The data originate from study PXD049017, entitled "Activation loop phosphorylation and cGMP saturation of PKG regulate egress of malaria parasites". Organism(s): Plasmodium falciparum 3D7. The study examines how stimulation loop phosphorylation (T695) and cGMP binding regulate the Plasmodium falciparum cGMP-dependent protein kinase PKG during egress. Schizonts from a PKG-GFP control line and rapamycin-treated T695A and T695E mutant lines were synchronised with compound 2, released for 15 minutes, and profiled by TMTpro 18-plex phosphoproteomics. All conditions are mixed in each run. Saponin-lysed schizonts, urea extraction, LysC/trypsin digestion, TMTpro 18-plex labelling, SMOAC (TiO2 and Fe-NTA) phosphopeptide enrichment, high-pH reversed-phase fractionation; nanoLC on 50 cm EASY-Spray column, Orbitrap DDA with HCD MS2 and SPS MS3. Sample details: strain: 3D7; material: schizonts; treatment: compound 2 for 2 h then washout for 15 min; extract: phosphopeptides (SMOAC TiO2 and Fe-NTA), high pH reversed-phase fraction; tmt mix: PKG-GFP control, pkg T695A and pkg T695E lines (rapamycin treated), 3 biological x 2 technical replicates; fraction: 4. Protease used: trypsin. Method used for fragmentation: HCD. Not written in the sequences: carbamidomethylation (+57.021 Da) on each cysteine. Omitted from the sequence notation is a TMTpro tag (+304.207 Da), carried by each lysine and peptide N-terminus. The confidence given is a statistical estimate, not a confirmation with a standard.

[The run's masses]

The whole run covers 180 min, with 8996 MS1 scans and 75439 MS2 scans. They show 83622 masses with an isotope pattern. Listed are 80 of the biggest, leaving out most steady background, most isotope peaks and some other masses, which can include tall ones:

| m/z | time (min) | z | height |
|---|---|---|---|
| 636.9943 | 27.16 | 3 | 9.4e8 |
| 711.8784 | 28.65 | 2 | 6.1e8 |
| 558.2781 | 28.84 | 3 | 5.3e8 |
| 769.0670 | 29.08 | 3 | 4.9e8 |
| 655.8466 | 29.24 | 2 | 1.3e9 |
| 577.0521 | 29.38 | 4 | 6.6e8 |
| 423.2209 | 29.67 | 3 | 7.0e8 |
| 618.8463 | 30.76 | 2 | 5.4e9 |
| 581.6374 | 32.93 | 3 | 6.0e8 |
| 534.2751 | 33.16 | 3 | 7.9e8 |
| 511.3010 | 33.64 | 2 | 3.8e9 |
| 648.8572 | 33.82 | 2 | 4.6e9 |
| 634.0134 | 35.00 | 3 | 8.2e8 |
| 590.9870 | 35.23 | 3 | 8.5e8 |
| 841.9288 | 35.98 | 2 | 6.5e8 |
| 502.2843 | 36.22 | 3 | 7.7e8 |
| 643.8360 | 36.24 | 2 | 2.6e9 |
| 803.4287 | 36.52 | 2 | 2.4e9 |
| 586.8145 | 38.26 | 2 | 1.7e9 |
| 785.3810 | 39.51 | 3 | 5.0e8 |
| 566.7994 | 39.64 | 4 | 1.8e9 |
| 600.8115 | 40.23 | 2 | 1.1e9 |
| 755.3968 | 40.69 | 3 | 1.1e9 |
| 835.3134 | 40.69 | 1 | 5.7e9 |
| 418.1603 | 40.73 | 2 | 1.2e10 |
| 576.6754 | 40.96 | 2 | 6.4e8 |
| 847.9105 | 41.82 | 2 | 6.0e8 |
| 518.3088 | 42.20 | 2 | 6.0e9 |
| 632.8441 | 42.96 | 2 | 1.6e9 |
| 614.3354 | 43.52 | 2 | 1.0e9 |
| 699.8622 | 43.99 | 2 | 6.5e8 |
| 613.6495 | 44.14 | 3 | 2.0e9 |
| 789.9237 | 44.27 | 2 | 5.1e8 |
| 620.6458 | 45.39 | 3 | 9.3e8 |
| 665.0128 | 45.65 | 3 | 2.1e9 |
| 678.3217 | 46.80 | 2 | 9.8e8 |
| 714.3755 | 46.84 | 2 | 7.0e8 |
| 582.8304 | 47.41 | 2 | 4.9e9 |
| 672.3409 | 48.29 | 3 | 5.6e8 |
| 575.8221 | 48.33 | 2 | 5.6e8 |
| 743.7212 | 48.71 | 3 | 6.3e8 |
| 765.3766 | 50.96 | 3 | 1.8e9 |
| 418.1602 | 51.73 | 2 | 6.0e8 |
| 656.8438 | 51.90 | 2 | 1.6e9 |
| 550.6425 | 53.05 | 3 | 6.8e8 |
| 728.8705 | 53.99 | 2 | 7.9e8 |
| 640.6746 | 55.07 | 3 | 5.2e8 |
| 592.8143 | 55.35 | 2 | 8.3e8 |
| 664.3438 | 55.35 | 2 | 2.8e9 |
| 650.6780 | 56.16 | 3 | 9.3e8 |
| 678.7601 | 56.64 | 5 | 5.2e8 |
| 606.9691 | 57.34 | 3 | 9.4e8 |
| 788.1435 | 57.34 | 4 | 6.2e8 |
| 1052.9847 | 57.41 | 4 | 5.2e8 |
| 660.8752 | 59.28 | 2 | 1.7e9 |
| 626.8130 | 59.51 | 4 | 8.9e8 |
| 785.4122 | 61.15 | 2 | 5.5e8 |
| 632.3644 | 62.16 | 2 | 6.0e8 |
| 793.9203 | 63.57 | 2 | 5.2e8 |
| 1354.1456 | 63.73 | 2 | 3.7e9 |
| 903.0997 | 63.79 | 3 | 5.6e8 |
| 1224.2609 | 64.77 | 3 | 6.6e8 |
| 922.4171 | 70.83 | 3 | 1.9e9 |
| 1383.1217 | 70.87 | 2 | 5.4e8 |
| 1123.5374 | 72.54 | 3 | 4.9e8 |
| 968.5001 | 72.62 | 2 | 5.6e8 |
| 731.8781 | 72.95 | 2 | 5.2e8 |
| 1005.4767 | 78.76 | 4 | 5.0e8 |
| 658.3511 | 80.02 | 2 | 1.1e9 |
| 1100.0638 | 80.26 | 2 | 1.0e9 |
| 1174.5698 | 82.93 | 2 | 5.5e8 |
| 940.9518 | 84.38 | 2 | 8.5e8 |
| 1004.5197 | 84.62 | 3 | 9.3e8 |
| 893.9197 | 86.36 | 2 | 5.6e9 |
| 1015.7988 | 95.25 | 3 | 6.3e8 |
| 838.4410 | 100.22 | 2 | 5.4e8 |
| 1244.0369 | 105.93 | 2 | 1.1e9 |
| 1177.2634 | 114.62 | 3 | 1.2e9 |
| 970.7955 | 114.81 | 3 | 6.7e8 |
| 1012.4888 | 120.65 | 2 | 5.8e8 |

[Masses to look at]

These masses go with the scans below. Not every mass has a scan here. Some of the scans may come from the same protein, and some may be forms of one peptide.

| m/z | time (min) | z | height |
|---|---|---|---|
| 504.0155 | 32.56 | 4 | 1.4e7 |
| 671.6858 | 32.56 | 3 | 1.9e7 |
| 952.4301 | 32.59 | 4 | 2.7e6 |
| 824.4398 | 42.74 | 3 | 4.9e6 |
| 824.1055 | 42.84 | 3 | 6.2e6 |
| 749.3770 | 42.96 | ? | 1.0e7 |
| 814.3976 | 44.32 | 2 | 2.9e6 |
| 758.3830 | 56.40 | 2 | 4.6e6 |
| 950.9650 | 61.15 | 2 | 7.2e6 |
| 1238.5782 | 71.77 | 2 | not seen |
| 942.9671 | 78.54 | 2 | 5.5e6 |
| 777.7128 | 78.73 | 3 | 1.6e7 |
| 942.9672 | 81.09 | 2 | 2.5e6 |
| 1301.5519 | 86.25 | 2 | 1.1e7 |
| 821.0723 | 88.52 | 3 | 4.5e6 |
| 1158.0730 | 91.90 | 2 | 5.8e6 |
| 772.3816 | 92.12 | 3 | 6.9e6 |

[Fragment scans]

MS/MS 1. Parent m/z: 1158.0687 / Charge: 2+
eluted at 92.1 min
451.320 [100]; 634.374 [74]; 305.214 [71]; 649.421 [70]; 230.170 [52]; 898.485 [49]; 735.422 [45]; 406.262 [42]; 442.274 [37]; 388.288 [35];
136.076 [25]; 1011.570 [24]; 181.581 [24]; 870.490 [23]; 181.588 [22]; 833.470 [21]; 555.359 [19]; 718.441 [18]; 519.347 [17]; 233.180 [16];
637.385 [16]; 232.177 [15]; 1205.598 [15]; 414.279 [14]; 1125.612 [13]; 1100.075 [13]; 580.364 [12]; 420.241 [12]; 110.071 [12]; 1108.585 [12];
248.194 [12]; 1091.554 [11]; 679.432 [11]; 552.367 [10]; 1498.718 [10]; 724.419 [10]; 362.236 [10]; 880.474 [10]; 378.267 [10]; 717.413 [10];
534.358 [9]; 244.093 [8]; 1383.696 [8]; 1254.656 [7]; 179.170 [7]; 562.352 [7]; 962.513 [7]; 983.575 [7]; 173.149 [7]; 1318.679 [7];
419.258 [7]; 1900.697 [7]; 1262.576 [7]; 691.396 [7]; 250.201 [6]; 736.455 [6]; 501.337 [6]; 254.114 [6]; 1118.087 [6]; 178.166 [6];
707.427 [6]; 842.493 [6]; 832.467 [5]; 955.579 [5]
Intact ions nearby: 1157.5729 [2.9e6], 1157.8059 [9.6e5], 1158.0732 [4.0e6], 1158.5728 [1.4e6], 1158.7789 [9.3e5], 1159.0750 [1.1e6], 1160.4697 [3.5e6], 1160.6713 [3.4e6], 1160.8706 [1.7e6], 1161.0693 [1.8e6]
Proposed sequence: HIYNS[+79.9663]MDDLYVEK
Assignment confidence: 98%
Ion assignments:
- 451.320: y1
- 580.364: y2
- 679.432: y3
- 842.493: y4
- 955.579: y5
- 442.274: b1
- 555.359: b2
- 832.467: b4
- 562.352: y2-H2O
- 1262.576: b8-H3PO4
- 414.279: a1
- 110.071: Imm-H
- 136.076: Imm-Y
- 305.214: whole tag
Another precursor seems to contribute: TLDTYINEEDS[+79.9663]PTK, charge 2, m/z 1157.57; its peaks: b2 519.347, y2 552.367, b3 634.374, y3 649.421, b4 735.422, b5 898.485, b6 1011.570, b7 1125.612, b8 1254.656, b9 1383.696, b10 1498.718

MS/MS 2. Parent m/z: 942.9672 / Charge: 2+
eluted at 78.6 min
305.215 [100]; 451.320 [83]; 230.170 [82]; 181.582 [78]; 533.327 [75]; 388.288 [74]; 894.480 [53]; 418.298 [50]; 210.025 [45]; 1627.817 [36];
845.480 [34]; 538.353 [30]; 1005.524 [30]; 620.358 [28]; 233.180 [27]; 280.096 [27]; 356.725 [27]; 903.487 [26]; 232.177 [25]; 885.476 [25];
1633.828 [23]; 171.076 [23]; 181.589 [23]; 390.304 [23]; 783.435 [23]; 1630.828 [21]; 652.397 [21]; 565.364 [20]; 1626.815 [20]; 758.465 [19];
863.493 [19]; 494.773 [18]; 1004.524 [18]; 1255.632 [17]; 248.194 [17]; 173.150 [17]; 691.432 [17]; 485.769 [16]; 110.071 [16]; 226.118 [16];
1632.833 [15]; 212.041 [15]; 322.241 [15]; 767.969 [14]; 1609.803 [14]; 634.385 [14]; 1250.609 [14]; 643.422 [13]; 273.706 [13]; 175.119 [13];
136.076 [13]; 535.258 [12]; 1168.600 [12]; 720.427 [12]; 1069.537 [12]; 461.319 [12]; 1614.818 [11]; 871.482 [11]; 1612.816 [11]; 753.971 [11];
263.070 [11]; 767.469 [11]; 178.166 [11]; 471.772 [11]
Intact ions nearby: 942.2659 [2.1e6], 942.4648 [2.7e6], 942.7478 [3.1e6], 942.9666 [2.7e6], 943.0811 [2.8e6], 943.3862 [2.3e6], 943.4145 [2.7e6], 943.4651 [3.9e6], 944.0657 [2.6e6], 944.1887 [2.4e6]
Proposed sequence: LDSVS[+79.9663]TDMNSK
Assignment confidence: 75%
Alternative assignments: LDSVST[+79.9663]DMNSK, probability 25%
Ion assignments under the best match:
- 451.320: y1
- 538.353: y2
- 652.397: y3
- 783.435: y4
- 418.298: b1
- 533.327: b2
- 620.358: b3
- 634.385: y3-H2O
- 1004.524: b7-H3PO4
- 390.304: a1
- 305.215: whole tag

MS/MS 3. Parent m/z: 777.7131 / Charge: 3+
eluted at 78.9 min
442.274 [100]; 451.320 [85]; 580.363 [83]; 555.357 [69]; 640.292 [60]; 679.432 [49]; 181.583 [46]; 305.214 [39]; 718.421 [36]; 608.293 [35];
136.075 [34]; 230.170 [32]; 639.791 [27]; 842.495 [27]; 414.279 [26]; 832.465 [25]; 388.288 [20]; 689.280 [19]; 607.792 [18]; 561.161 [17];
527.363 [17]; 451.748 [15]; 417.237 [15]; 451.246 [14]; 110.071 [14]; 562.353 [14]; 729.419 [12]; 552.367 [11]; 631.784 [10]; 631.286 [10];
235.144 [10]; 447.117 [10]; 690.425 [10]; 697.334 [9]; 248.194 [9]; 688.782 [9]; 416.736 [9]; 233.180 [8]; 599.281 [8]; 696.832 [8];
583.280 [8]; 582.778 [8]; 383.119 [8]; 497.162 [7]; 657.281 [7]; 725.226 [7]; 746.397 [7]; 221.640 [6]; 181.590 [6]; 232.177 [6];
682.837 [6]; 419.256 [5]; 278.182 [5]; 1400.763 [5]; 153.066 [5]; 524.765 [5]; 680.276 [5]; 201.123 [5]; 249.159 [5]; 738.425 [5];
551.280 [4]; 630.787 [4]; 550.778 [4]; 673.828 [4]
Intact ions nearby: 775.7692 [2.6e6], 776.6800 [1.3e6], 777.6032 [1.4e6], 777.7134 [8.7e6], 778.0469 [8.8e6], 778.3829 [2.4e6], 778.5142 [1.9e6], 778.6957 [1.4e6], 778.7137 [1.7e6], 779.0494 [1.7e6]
Relative to scan 1, this peptide measures about 15.99 Da heavier. The peaks in common include that scan's b1, b2, b4, y1, y2, y3 and y4.
Proposed sequence: HIYNS[+79.9663]M[+15.9949]DDLYVEK
Assignment confidence: 99%
Ion assignments:
- 451.320: y1
- 580.363: y2
- 679.432: y3
- 842.495: y4
- 442.274: b1
- 221.640: b1++
- 555.357: b2
- 278.182: b2++
- 718.421: b3
- 832.465: b4
- 416.736: b4++
- 688.782: b8++
- 562.353: y2-H2O
- 451.246: b5-H3PO4++
- 524.765: b6-H3PO4++
- 639.791: b8-H3PO4++
- 414.279: a1
- 527.363: a2
- 690.425: a3
- 110.071: Imm-H
- 136.075: Imm-Y
- 305.214: whole tag
- 451.748: b5-H3PO4++ isotope

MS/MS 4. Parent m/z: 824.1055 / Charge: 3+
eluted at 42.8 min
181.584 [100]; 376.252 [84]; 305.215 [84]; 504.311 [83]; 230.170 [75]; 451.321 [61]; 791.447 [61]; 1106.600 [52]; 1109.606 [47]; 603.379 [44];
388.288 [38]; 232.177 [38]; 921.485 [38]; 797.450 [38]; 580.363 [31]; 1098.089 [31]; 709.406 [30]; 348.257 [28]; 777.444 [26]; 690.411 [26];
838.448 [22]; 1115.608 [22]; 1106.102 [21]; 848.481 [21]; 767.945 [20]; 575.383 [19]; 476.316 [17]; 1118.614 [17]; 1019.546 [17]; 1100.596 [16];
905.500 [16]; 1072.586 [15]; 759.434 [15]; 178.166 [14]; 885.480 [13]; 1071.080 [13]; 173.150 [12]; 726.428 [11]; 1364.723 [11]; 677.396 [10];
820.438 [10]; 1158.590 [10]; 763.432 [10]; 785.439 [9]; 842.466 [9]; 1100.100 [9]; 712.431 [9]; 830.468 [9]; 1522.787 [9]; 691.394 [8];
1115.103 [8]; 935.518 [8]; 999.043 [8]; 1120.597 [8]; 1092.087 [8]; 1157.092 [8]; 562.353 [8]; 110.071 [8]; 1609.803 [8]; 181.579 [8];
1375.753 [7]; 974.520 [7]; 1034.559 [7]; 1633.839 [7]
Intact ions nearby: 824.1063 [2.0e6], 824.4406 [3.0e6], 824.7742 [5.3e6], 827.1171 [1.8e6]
Proposed sequence: AQVSSAGNKT[+79.9663]EEEK
Assignment confidence: 99%
Ion assignments:
- 451.321: y1
- 580.363: y2
- 709.406: y3
- 838.448: y4
- 376.252: b1
- 504.311: b2
- 603.379: b3
- 690.411: b4
- 777.444: b5
- 848.481: b6
- 905.500: b7
- 1019.546: b8
- 726.428: b9++
- 562.353: y2-H2O
- 691.394: y3-H2O
- 820.438: y4-H2O
- 921.485: y5-H3PO4
- 677.396: y6-H3PO4++
- 885.480: y11-H3PO4++
- 999.043: y13-H3PO4++
- 759.434: b5-H2O
- 830.468: b6-H2O
- 767.945: b10-H3PO4++
- 348.257: a1
- 476.316: a2
- 575.383: a3
- 791.447: p-H3PO4+++
- 305.215: whole tag

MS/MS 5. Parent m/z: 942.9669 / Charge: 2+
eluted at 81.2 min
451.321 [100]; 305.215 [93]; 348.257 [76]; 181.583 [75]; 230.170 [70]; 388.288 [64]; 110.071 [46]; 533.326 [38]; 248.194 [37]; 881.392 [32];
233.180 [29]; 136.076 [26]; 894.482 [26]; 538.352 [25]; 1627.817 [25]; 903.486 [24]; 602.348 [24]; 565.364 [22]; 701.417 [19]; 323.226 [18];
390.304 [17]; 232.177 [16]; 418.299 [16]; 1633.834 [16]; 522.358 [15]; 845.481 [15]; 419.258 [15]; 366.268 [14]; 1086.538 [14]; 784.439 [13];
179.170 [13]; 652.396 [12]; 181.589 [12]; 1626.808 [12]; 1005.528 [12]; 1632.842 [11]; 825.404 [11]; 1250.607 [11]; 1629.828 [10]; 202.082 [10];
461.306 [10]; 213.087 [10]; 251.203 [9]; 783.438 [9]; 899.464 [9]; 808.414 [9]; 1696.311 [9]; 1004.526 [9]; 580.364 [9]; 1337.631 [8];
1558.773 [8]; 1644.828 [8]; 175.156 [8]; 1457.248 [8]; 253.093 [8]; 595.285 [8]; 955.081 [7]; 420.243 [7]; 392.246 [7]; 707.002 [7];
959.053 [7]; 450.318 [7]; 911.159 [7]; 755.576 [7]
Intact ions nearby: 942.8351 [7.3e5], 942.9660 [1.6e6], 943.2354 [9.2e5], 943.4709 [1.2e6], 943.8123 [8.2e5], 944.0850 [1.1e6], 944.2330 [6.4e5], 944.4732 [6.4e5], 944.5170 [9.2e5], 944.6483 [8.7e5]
Proposed sequence: LDS[+79.9663]VSTDMNSK
Assignment confidence: 99%
Ion assignments:
- 451.321: y1
- 538.352: y2
- 652.396: y3
- 783.438: y4
- 1086.538: y7
- 418.299: b1
- 533.326: b2
- 602.348: b3-H3PO4
- 701.417: b4-H3PO4
- 1004.526: b7-H3PO4
- 390.304: a1
- 305.215: whole tag

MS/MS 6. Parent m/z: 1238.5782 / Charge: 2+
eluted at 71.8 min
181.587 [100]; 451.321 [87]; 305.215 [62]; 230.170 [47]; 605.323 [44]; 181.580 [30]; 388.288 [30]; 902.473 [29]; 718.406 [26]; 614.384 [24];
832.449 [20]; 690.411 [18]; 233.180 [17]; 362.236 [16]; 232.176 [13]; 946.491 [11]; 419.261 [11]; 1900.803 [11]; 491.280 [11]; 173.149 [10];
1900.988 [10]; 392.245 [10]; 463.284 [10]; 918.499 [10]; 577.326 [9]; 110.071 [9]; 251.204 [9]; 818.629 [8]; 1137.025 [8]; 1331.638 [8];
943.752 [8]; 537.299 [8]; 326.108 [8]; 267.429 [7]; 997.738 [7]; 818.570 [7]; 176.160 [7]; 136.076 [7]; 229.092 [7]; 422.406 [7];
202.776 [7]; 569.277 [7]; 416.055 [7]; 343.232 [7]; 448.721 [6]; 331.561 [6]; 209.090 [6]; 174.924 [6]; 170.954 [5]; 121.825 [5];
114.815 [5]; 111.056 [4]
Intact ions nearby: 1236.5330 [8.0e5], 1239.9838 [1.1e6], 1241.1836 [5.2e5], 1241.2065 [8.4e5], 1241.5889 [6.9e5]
Proposed sequence: GENINNM[+15.9949]S[+79.9663]NSLCQYK
Assignment confidence: 60%
Alternative assignments: GENINNM[+15.9949]SNS[+79.9663]LCQYK, probability 40%
Ion assignments under the best match:
- 451.321: y1
- 614.384: y2
- 902.473: y4
- 362.236: b1
- 491.280: b2
- 605.323: b3
- 718.406: b4
- 832.449: b5
- 946.491: b6
- 463.284: a2
- 577.326: a3
- 690.411: a4
- 918.499: a6
- 136.076: Imm-Y
- 305.215: whole tag

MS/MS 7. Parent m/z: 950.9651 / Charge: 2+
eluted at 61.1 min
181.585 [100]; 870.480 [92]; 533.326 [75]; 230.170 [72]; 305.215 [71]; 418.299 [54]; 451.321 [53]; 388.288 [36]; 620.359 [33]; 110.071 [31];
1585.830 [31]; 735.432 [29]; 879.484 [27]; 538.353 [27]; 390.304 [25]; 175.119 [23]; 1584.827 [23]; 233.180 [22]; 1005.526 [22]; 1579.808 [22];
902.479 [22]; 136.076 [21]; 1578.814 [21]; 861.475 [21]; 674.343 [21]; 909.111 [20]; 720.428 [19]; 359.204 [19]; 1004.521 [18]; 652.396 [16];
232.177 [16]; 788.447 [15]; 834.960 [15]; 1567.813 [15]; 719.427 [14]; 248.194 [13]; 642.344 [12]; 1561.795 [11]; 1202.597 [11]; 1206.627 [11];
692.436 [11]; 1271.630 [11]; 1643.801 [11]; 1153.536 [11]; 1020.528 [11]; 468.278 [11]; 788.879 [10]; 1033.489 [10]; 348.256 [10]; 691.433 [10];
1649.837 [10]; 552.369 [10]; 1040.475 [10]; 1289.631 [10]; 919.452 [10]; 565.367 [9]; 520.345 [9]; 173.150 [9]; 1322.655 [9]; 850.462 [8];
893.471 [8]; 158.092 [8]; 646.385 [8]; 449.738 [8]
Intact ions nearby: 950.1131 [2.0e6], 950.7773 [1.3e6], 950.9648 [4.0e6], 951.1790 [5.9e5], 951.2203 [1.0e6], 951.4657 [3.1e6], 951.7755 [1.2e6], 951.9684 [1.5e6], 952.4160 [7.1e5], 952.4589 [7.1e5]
Compared with scan 5, this peptide measures about 16.00 Da heavier. Recurring here: that scan's b1, b2, y1, y2 and y3.
Proposed sequence: LDSVS[+79.9663]TDM[+15.9949]NSK
Assignment confidence: 80%
Alternative assignments: LDSVST[+79.9663]DM[+15.9949]NSK, probability 20%
Ion assignments under the best match:
- 451.321: y1
- 538.353: y2
- 652.396: y3
- 418.299: b1
- 533.326: b2
- 620.359: b3
- 719.427: b4
- 520.345: y2-H2O
- 735.432: y4-CH4SO
- 850.462: y5-CH4SO
- 788.447: b5-H3PO4
- 1004.521: b7-H3PO4
- 390.304: a1
- 691.433: a4
- 305.215: whole tag

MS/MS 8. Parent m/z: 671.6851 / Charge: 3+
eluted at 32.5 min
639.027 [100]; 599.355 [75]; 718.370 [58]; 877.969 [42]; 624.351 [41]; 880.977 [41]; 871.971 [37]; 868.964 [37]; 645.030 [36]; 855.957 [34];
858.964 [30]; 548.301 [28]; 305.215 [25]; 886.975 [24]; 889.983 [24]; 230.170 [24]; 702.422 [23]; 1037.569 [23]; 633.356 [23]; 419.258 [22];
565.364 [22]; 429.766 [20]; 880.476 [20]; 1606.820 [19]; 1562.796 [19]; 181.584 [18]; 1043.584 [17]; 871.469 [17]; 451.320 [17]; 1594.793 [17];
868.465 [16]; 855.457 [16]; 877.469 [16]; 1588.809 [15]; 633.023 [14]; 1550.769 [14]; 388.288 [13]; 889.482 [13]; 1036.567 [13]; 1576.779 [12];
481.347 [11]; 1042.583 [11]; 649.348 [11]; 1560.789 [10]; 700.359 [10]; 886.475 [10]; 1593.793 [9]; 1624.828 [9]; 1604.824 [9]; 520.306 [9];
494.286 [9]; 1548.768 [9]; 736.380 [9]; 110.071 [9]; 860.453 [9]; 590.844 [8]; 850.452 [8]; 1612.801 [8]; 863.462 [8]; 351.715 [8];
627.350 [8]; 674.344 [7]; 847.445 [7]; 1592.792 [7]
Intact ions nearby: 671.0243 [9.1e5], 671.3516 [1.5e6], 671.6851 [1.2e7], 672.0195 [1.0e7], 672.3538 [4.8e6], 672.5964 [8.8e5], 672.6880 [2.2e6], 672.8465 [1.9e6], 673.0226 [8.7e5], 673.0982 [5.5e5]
Proposed sequence: NETS[+79.9663]PLERHNK
Assignment confidence: 99%
Ion assignments:
- 451.320: y1
- 565.364: y2
- 702.422: y3
- 351.715: y3++
- 429.766: y4++
- 494.286: y5++
- 599.355: y7++
- 1594.793: y10
- 419.258: b1
- 548.301: b2
- 649.348: b3
- 590.844: y7-NH3++
- 674.344: y8-NH3++
- 1576.779: y10-H2O
- 718.370: b4-H3PO4
- 520.306: a2
- 639.027: p-H3PO4+++
- 110.071: Imm-H
- 305.215: whole tag

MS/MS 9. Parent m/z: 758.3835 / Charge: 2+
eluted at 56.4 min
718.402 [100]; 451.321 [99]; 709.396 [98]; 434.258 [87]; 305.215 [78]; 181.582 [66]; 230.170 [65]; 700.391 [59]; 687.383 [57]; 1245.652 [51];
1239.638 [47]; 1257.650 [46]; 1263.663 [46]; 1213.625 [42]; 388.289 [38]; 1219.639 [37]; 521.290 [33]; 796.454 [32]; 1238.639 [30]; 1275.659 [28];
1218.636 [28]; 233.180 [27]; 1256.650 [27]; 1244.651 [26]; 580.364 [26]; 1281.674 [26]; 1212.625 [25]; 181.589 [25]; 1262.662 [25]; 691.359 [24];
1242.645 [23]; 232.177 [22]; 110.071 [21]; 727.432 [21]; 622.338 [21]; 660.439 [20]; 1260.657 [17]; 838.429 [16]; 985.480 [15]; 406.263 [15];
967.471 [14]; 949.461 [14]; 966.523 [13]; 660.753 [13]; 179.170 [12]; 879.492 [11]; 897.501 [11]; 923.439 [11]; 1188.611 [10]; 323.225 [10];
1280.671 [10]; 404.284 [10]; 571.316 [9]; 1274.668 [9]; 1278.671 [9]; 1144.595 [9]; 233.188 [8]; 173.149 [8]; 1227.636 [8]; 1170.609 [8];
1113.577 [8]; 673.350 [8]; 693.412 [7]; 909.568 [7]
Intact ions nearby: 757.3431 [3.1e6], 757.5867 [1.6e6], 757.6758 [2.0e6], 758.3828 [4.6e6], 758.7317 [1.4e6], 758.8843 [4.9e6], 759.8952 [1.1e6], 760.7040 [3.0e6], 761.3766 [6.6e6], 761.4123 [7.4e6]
Proposed sequence: ESTS[+79.9663]FEK
Assignment confidence: 98%
Ion assignments:
- 451.321: y1
- 580.364: y2
- 727.432: y3
- 434.258: b1
- 521.290: b2
- 622.338: b3
- 796.454: y4-H3PO4
- 897.501: y5-H3PO4
- 691.359: b4-H3PO4
- 838.429: b5-H3PO4
- 967.471: b6-H3PO4
- 406.263: a1
- 709.396: p-H3PO4++
- 305.215: whole tag

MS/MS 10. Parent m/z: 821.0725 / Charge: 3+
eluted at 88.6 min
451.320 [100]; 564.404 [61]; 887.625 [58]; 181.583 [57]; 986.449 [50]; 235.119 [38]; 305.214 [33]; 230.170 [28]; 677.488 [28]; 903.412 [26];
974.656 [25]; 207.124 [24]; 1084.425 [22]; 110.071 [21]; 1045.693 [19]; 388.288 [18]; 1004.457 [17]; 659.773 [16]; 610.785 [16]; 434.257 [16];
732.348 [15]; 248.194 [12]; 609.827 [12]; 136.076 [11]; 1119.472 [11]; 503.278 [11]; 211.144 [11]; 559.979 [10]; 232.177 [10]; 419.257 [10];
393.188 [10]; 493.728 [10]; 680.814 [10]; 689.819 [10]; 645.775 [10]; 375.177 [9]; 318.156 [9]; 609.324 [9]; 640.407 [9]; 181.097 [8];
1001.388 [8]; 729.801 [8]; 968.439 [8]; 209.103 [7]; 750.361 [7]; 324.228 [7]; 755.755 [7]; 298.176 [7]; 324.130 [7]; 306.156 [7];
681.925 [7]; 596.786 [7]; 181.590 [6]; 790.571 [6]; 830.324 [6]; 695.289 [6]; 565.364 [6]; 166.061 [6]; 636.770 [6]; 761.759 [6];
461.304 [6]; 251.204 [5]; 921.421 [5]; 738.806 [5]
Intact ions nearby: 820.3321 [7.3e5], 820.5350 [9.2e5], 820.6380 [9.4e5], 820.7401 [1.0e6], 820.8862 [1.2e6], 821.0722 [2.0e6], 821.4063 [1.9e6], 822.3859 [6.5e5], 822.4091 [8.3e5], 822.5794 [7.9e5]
Proposed sequence: ES[+79.9663]NDGNT[+79.9663]PHASPLIIK
Assignment confidence: 99%
Ion assignments:
- 451.320: y1
- 564.404: y2
- 677.488: y3
- 790.571: y4
- 887.625: y5
- 974.656: y6
- 1045.693: y7
- 640.407: y9++
- 434.257: b1
- 830.324: b4
- 1001.388: b6
- 681.925: y10-H3PO4++
- 503.278: b2-H3PO4
- 732.348: b4-H3PO4
- 903.412: b6-H3PO4
- 1084.425: b7-H3PO4
- 659.773: b9-H3PO4++
- 695.289: b10-H3PO4++
- 738.806: b11-H3PO4++
- 207.124: int(PH-CO)
- 209.103: int(HA)
- 211.144: int(PL)
- 235.119: int(PH)
- 298.176: int(SPL)
- 306.156: int(PHA)
- 324.228: int(PLI)
- 393.188: int(PHAS)
- 110.071: Imm-H
- 305.214: whole tag

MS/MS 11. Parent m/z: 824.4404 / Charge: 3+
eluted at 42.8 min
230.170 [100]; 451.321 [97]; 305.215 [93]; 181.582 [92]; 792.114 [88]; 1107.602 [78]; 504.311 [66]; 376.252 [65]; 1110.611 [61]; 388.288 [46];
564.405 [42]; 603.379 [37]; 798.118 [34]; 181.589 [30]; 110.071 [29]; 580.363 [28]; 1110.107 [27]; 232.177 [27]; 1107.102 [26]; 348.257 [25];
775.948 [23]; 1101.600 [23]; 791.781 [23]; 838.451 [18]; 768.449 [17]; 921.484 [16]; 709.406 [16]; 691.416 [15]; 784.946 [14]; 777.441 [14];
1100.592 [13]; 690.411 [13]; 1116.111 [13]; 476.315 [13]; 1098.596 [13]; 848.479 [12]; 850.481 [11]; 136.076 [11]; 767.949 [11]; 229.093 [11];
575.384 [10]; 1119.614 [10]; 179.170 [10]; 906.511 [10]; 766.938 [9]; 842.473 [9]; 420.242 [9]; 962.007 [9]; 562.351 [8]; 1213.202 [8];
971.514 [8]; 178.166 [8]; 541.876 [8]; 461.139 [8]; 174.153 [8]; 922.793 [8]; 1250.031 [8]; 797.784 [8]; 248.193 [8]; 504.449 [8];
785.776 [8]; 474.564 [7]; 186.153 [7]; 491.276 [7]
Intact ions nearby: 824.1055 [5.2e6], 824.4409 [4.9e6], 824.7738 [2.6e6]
Proposed sequence: AQVSSAGNKT[+79.9663]EEEK as its M+1 isotope
Assignment confidence: 99%
Ion assignments:
- 451.321: y1
- 580.363: y2
- 709.406: y3
- 838.451: y4
- 376.252: b1
- 504.311: b2
- 603.379: b3
- 690.411: b4
- 777.441: b5
- 848.479: b6
- 562.351: y2-H2O
- 921.484: y5-H3PO4
- 767.949: b10-H3PO4++
- 348.257: a1
- 476.315: a2
- 575.384: a3
- 305.215: whole tag
- 691.416: b4 isotope
- 768.449: b10-H3PO4++ isotope

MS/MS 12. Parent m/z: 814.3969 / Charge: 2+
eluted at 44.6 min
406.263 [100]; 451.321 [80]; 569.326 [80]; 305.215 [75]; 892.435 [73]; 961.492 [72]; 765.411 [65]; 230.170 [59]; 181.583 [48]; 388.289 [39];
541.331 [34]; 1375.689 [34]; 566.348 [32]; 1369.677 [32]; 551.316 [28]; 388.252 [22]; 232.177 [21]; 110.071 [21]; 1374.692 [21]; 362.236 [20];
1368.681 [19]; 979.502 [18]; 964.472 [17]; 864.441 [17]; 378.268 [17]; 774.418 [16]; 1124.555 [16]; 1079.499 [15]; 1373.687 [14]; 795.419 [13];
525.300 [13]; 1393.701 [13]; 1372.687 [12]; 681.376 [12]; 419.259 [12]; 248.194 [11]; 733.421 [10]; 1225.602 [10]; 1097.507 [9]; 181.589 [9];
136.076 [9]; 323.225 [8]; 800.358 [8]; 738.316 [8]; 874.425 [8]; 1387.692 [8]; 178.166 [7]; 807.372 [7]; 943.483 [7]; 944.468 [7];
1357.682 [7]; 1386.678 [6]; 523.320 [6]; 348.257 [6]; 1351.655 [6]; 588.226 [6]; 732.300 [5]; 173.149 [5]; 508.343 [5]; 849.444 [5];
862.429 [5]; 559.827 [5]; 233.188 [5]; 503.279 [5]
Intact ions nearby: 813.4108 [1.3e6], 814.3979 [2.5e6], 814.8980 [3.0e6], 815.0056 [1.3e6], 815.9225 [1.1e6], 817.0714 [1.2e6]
Proposed sequence: TYPS[+79.9663]NDDK
Assignment confidence: 99%
Ion assignments:
- 451.321: y1
- 566.348: y2
- 681.376: y3
- 795.419: y4
- 406.263: b1
- 569.326: b2
- 864.441: y5-H3PO4
- 961.492: y6-H3PO4
- 1124.555: y7-H3PO4
- 551.316: b2-H2O
- 849.444: b5-H3PO4
- 964.472: b6-H3PO4
- 1079.499: b7-H3PO4
- 378.268: a1
- 541.331: a2
- 765.411: p-H3PO4++
- 136.076: Imm-Y
- 305.215: whole tag

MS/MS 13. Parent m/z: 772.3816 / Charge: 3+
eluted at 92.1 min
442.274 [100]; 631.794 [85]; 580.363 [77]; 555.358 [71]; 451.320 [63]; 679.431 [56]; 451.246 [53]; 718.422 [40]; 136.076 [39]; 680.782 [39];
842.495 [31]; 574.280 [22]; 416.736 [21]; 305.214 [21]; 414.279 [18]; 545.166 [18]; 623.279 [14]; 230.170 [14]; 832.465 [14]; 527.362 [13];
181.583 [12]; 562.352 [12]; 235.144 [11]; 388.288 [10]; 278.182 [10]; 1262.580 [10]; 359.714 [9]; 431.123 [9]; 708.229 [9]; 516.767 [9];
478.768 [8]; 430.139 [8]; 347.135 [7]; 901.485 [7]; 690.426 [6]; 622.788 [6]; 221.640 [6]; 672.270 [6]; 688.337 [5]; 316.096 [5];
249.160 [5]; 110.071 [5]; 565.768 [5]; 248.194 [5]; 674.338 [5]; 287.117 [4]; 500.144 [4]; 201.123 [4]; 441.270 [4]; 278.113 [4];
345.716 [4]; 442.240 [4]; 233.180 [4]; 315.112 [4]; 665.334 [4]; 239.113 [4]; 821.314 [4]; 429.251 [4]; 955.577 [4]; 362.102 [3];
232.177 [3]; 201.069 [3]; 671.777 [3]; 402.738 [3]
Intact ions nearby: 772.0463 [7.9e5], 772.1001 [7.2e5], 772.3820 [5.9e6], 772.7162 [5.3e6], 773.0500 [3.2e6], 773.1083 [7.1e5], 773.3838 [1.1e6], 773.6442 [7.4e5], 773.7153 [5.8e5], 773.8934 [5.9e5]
Same neutral mass as scan 1, in a different charge state and at about the same time. Recurring here: that scan's b1, b2, b4, y1, y2, y3, y4 and y5.
Proposed sequence: HIYNS[+79.9663]MDDLYVEK
Assignment confidence: 99%
Ion assignments:
- 451.320: y1
- 580.363: y2
- 679.431: y3
- 842.495: y4
- 955.577: y5
- 442.274: b1
- 221.640: b1++
- 555.358: b2
- 278.182: b2++
- 718.422: b3
- 359.714: b3++
- 832.465: b4
- 416.736: b4++
- 680.782: b8++
- 562.352: y2-H2O
- 901.485: b5-H3PO4
- 451.246: b5-H3PO4++
- 516.767: b6-H3PO4++
- 574.280: b7-H3PO4++
- 1262.580: b8-H3PO4
- 631.794: b8-H3PO4++
- 671.777: b8-H2O++
- 672.270: b8-NH3++
- 688.337: b9-H3PO4++
- 414.279: a1
- 527.362: a2
- 690.426: a3
- 278.113: int(YN)
- 362.102: int(MDD)
- 110.071: Imm-H
- 136.076: Imm-Y
- 305.214: whole tag

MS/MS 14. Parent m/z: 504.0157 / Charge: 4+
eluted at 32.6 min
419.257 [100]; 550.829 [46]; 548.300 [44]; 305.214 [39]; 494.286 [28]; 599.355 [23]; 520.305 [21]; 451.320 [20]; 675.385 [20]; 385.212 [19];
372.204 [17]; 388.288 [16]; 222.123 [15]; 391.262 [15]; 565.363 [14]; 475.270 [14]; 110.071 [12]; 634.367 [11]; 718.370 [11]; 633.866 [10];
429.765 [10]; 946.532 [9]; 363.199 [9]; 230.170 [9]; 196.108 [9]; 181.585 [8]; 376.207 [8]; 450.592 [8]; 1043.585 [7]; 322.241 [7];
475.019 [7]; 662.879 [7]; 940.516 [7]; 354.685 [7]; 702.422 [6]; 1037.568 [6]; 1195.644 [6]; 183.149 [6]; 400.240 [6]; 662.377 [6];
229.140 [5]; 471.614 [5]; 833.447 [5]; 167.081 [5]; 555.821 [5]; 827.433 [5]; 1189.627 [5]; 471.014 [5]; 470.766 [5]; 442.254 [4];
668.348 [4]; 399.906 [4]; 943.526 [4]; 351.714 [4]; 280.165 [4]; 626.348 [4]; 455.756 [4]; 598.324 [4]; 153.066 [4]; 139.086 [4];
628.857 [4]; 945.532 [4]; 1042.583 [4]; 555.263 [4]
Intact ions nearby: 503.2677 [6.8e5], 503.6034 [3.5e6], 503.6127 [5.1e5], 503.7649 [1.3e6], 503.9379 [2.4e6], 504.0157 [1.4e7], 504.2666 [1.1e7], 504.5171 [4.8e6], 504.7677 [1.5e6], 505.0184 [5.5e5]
The same neutral mass as scan 8, at another charge and at about the same time. Shared peaks include that scan's b2, y1, y2, y3, y3++, y4++, y5++ and y7++.
Proposed sequence: NETS[+79.9663]PLERHNK
Assignment confidence: 98%
Ion assignments:
- 451.320: y1
- 565.363: y2
- 702.422: y3
- 351.714: y3++
- 429.765: y4++
- 494.286: y5++
- 550.829: y6++
- 599.355: y7++
- 399.906: y7+++
- 419.257: b1
- 548.300: b2
- 633.866: y8-H3PO4++
- 718.370: b4-H3PO4
- 391.262: a1
- 520.305: a2
- 110.071: Imm-H
- 305.214: whole tag
- 400.240: y7+++ isotope
- 634.367: y8-H3PO4++ isotope

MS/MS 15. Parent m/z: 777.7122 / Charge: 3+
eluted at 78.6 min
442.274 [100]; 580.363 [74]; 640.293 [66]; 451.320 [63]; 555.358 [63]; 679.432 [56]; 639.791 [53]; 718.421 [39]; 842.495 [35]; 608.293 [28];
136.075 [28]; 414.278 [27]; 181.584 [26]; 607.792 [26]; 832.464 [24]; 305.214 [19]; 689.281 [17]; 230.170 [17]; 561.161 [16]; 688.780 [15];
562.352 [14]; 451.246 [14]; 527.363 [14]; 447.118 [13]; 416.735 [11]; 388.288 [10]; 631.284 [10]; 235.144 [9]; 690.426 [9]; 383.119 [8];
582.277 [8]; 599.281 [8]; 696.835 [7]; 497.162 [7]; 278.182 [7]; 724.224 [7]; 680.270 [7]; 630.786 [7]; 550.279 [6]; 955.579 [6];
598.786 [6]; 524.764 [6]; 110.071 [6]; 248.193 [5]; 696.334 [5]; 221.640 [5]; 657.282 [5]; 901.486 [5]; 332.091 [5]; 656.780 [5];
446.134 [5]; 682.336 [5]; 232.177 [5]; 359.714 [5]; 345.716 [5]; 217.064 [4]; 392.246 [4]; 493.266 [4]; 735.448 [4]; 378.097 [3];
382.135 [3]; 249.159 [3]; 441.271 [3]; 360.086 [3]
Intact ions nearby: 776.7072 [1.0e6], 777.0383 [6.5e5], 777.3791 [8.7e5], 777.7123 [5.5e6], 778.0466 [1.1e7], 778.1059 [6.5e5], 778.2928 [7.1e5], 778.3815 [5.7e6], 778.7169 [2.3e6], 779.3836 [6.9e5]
Same precursor as scan 3 and at about the same time. Shared peaks include that scan's b3, b4, b4++, b8++, y1, y2, y3 and y4.
Proposed sequence: HIYNS[+79.9663]M[+15.9949]DDLYVEK
Assignment confidence: 99%
Ion assignments:
- 451.320: y1
- 580.363: y2
- 679.432: y3
- 842.495: y4
- 955.579: y5
- 442.274: b1
- 221.640: b1++
- 555.358: b2
- 278.182: b2++
- 718.421: b3
- 359.714: b3++
- 832.464: b4
- 416.735: b4++
- 688.780: b8++
- 562.352: y2-H2O
- 901.486: b5-H3PO4
- 451.246: b5-H3PO4++
- 524.764: b6-H3PO4++
- 582.277: b7-H3PO4++
- 639.791: b8-H3PO4++
- 680.270: b8-NH3++
- 696.334: b9-H3PO4++
- 414.278: a1
- 527.363: a2
- 690.426: a3
- 378.097: int(M[+15.9949]DD)
- 110.071: Imm-H
- 136.075: Imm-Y
- 305.214: whole tag
- 640.293: b8-H3PO4++ isotope
- 689.281: b8++ isotope
- 696.835: b9-H3PO4++ isotope

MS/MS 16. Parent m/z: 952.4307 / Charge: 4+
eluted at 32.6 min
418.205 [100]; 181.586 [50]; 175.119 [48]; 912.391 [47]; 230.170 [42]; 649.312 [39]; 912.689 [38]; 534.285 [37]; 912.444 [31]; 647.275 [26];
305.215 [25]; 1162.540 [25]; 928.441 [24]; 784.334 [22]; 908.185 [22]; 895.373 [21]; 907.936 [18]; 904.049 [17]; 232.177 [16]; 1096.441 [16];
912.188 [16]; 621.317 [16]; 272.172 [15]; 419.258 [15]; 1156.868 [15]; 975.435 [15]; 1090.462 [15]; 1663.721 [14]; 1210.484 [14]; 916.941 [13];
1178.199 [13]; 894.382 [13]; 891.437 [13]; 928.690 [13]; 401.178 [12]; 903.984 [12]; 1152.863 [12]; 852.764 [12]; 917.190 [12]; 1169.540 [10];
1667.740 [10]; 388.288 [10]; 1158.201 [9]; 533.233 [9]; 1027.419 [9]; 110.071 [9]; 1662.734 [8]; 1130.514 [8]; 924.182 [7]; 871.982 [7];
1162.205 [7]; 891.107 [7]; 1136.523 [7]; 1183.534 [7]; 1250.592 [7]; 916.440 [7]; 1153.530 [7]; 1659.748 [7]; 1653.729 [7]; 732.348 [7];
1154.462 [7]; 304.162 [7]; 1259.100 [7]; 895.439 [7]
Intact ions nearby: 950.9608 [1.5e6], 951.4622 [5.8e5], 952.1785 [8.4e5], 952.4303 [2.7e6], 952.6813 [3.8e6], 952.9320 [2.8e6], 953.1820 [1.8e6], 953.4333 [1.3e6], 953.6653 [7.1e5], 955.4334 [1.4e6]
Proposed sequence: NDDM[+15.9949]QDDKYETSKNS[+79.9663]DQHNDNER
Assignment confidence: 85%
Alternative assignments: NDDM[+15.9949]QDDKYETS[+79.9663]KNSDQHNDNER, probability 10%
Ion assignments under the best match:
- 175.119: y1
- 304.162: y2
- 418.205: y3
- 533.233: y4
- 647.275: y5
- 784.334: y6
- 912.391: y7
- 1027.419: y8
- 419.258: b1
- 534.285: b2
- 649.312: b3
- 1154.462: b7
- 1130.514: b20+++
- 401.178: y3-NH3
- 894.382: y7-H2O
- 895.373: y7-NH3
- 1096.441: y9-H3PO4
- 1210.484: y10-H3PO4
- 732.348: b4-CH4SO
- 975.435: b6-CH4SO
- 1090.462: b7-CH4SO
- 621.317: a3
- 110.071: Imm-H
- 305.215: whole tag

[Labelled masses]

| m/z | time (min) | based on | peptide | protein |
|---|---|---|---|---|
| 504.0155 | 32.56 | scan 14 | NETS[+79.9663]PLERHNK | AP2 domain transcription factor, putative (C6KSY0) |
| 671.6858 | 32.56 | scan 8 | NETS[+79.9663]PLERHNK | AP2 domain transcription factor, putative (C6KSY0) |
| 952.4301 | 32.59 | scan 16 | NDDM[+15.9949]QDDKYETSKNS[+79.9663]DQHNDNER (site uncertain) | AP2 domain transcription factor, putative (C6KSY0) |
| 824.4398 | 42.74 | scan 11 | AQVSSAGNKT[+79.9663]EEEK as its M+1 isotope | AP2 domain transcription factor, putative (C6KSY0) |
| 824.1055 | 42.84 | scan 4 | AQVSSAGNKT[+79.9663]EEEK | AP2 domain transcription factor, putative (C6KSY0) |
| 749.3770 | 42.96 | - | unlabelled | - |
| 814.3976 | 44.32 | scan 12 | TYPS[+79.9663]NDDK | AP2 domain transcription factor, putative (C6KSY0) |
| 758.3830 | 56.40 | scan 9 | ESTS[+79.9663]FEK | AP2 domain transcription factor, putative (C6KSY0) |
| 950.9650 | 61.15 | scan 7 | LDSVS[+79.9663]TDM[+15.9949]NSK (site uncertain) | AP2 domain transcription factor, putative (C6KSY0) |
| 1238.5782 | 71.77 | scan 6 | GENINNM[+15.9949]S[+79.9663]NSLCQYK (site uncertain) | AP2 domain transcription factor, putative (C6KSY0) |
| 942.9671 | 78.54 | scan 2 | LDSVS[+79.9663]TDMNSK (site uncertain) | AP2 domain transcription factor, putative (C6KSY0) |
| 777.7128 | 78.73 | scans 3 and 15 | HIYNS[+79.9663]M[+15.9949]DDLYVEK | AP2 domain transcription factor, putative (C6KSY0) |
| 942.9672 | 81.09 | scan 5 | LDS[+79.9663]VSTDMNSK | AP2 domain transcription factor, putative (C6KSY0) |
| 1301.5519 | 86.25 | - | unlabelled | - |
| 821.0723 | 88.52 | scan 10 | ES[+79.9663]NDGNT[+79.9663]PHASPLIIK | AP2 domain transcription factor, putative (C6KSY0) |
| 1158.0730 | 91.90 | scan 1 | HIYNS[+79.9663]MDDLYVEK | AP2 domain transcription factor, putative (C6KSY0) |
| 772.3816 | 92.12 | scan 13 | HIYNS[+79.9663]MDDLYVEK | AP2 domain transcription factor, putative (C6KSY0) |

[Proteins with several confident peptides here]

- Scans 1, 2, 3, 4, 5, 6, 7, 8, 9, 10, 11, 12, 13, 14, 15 and 16: 9 peptides of AP2 domain transcription factor, putative (PF3D7_0613800, C6KSY0). These scans cover residues 809-819, 826-836, 870-892, 1213-1219, 1302-1317, 1760-1774, 1878-1890, 2469-2476 and 2947-2960 of its 4109 residues.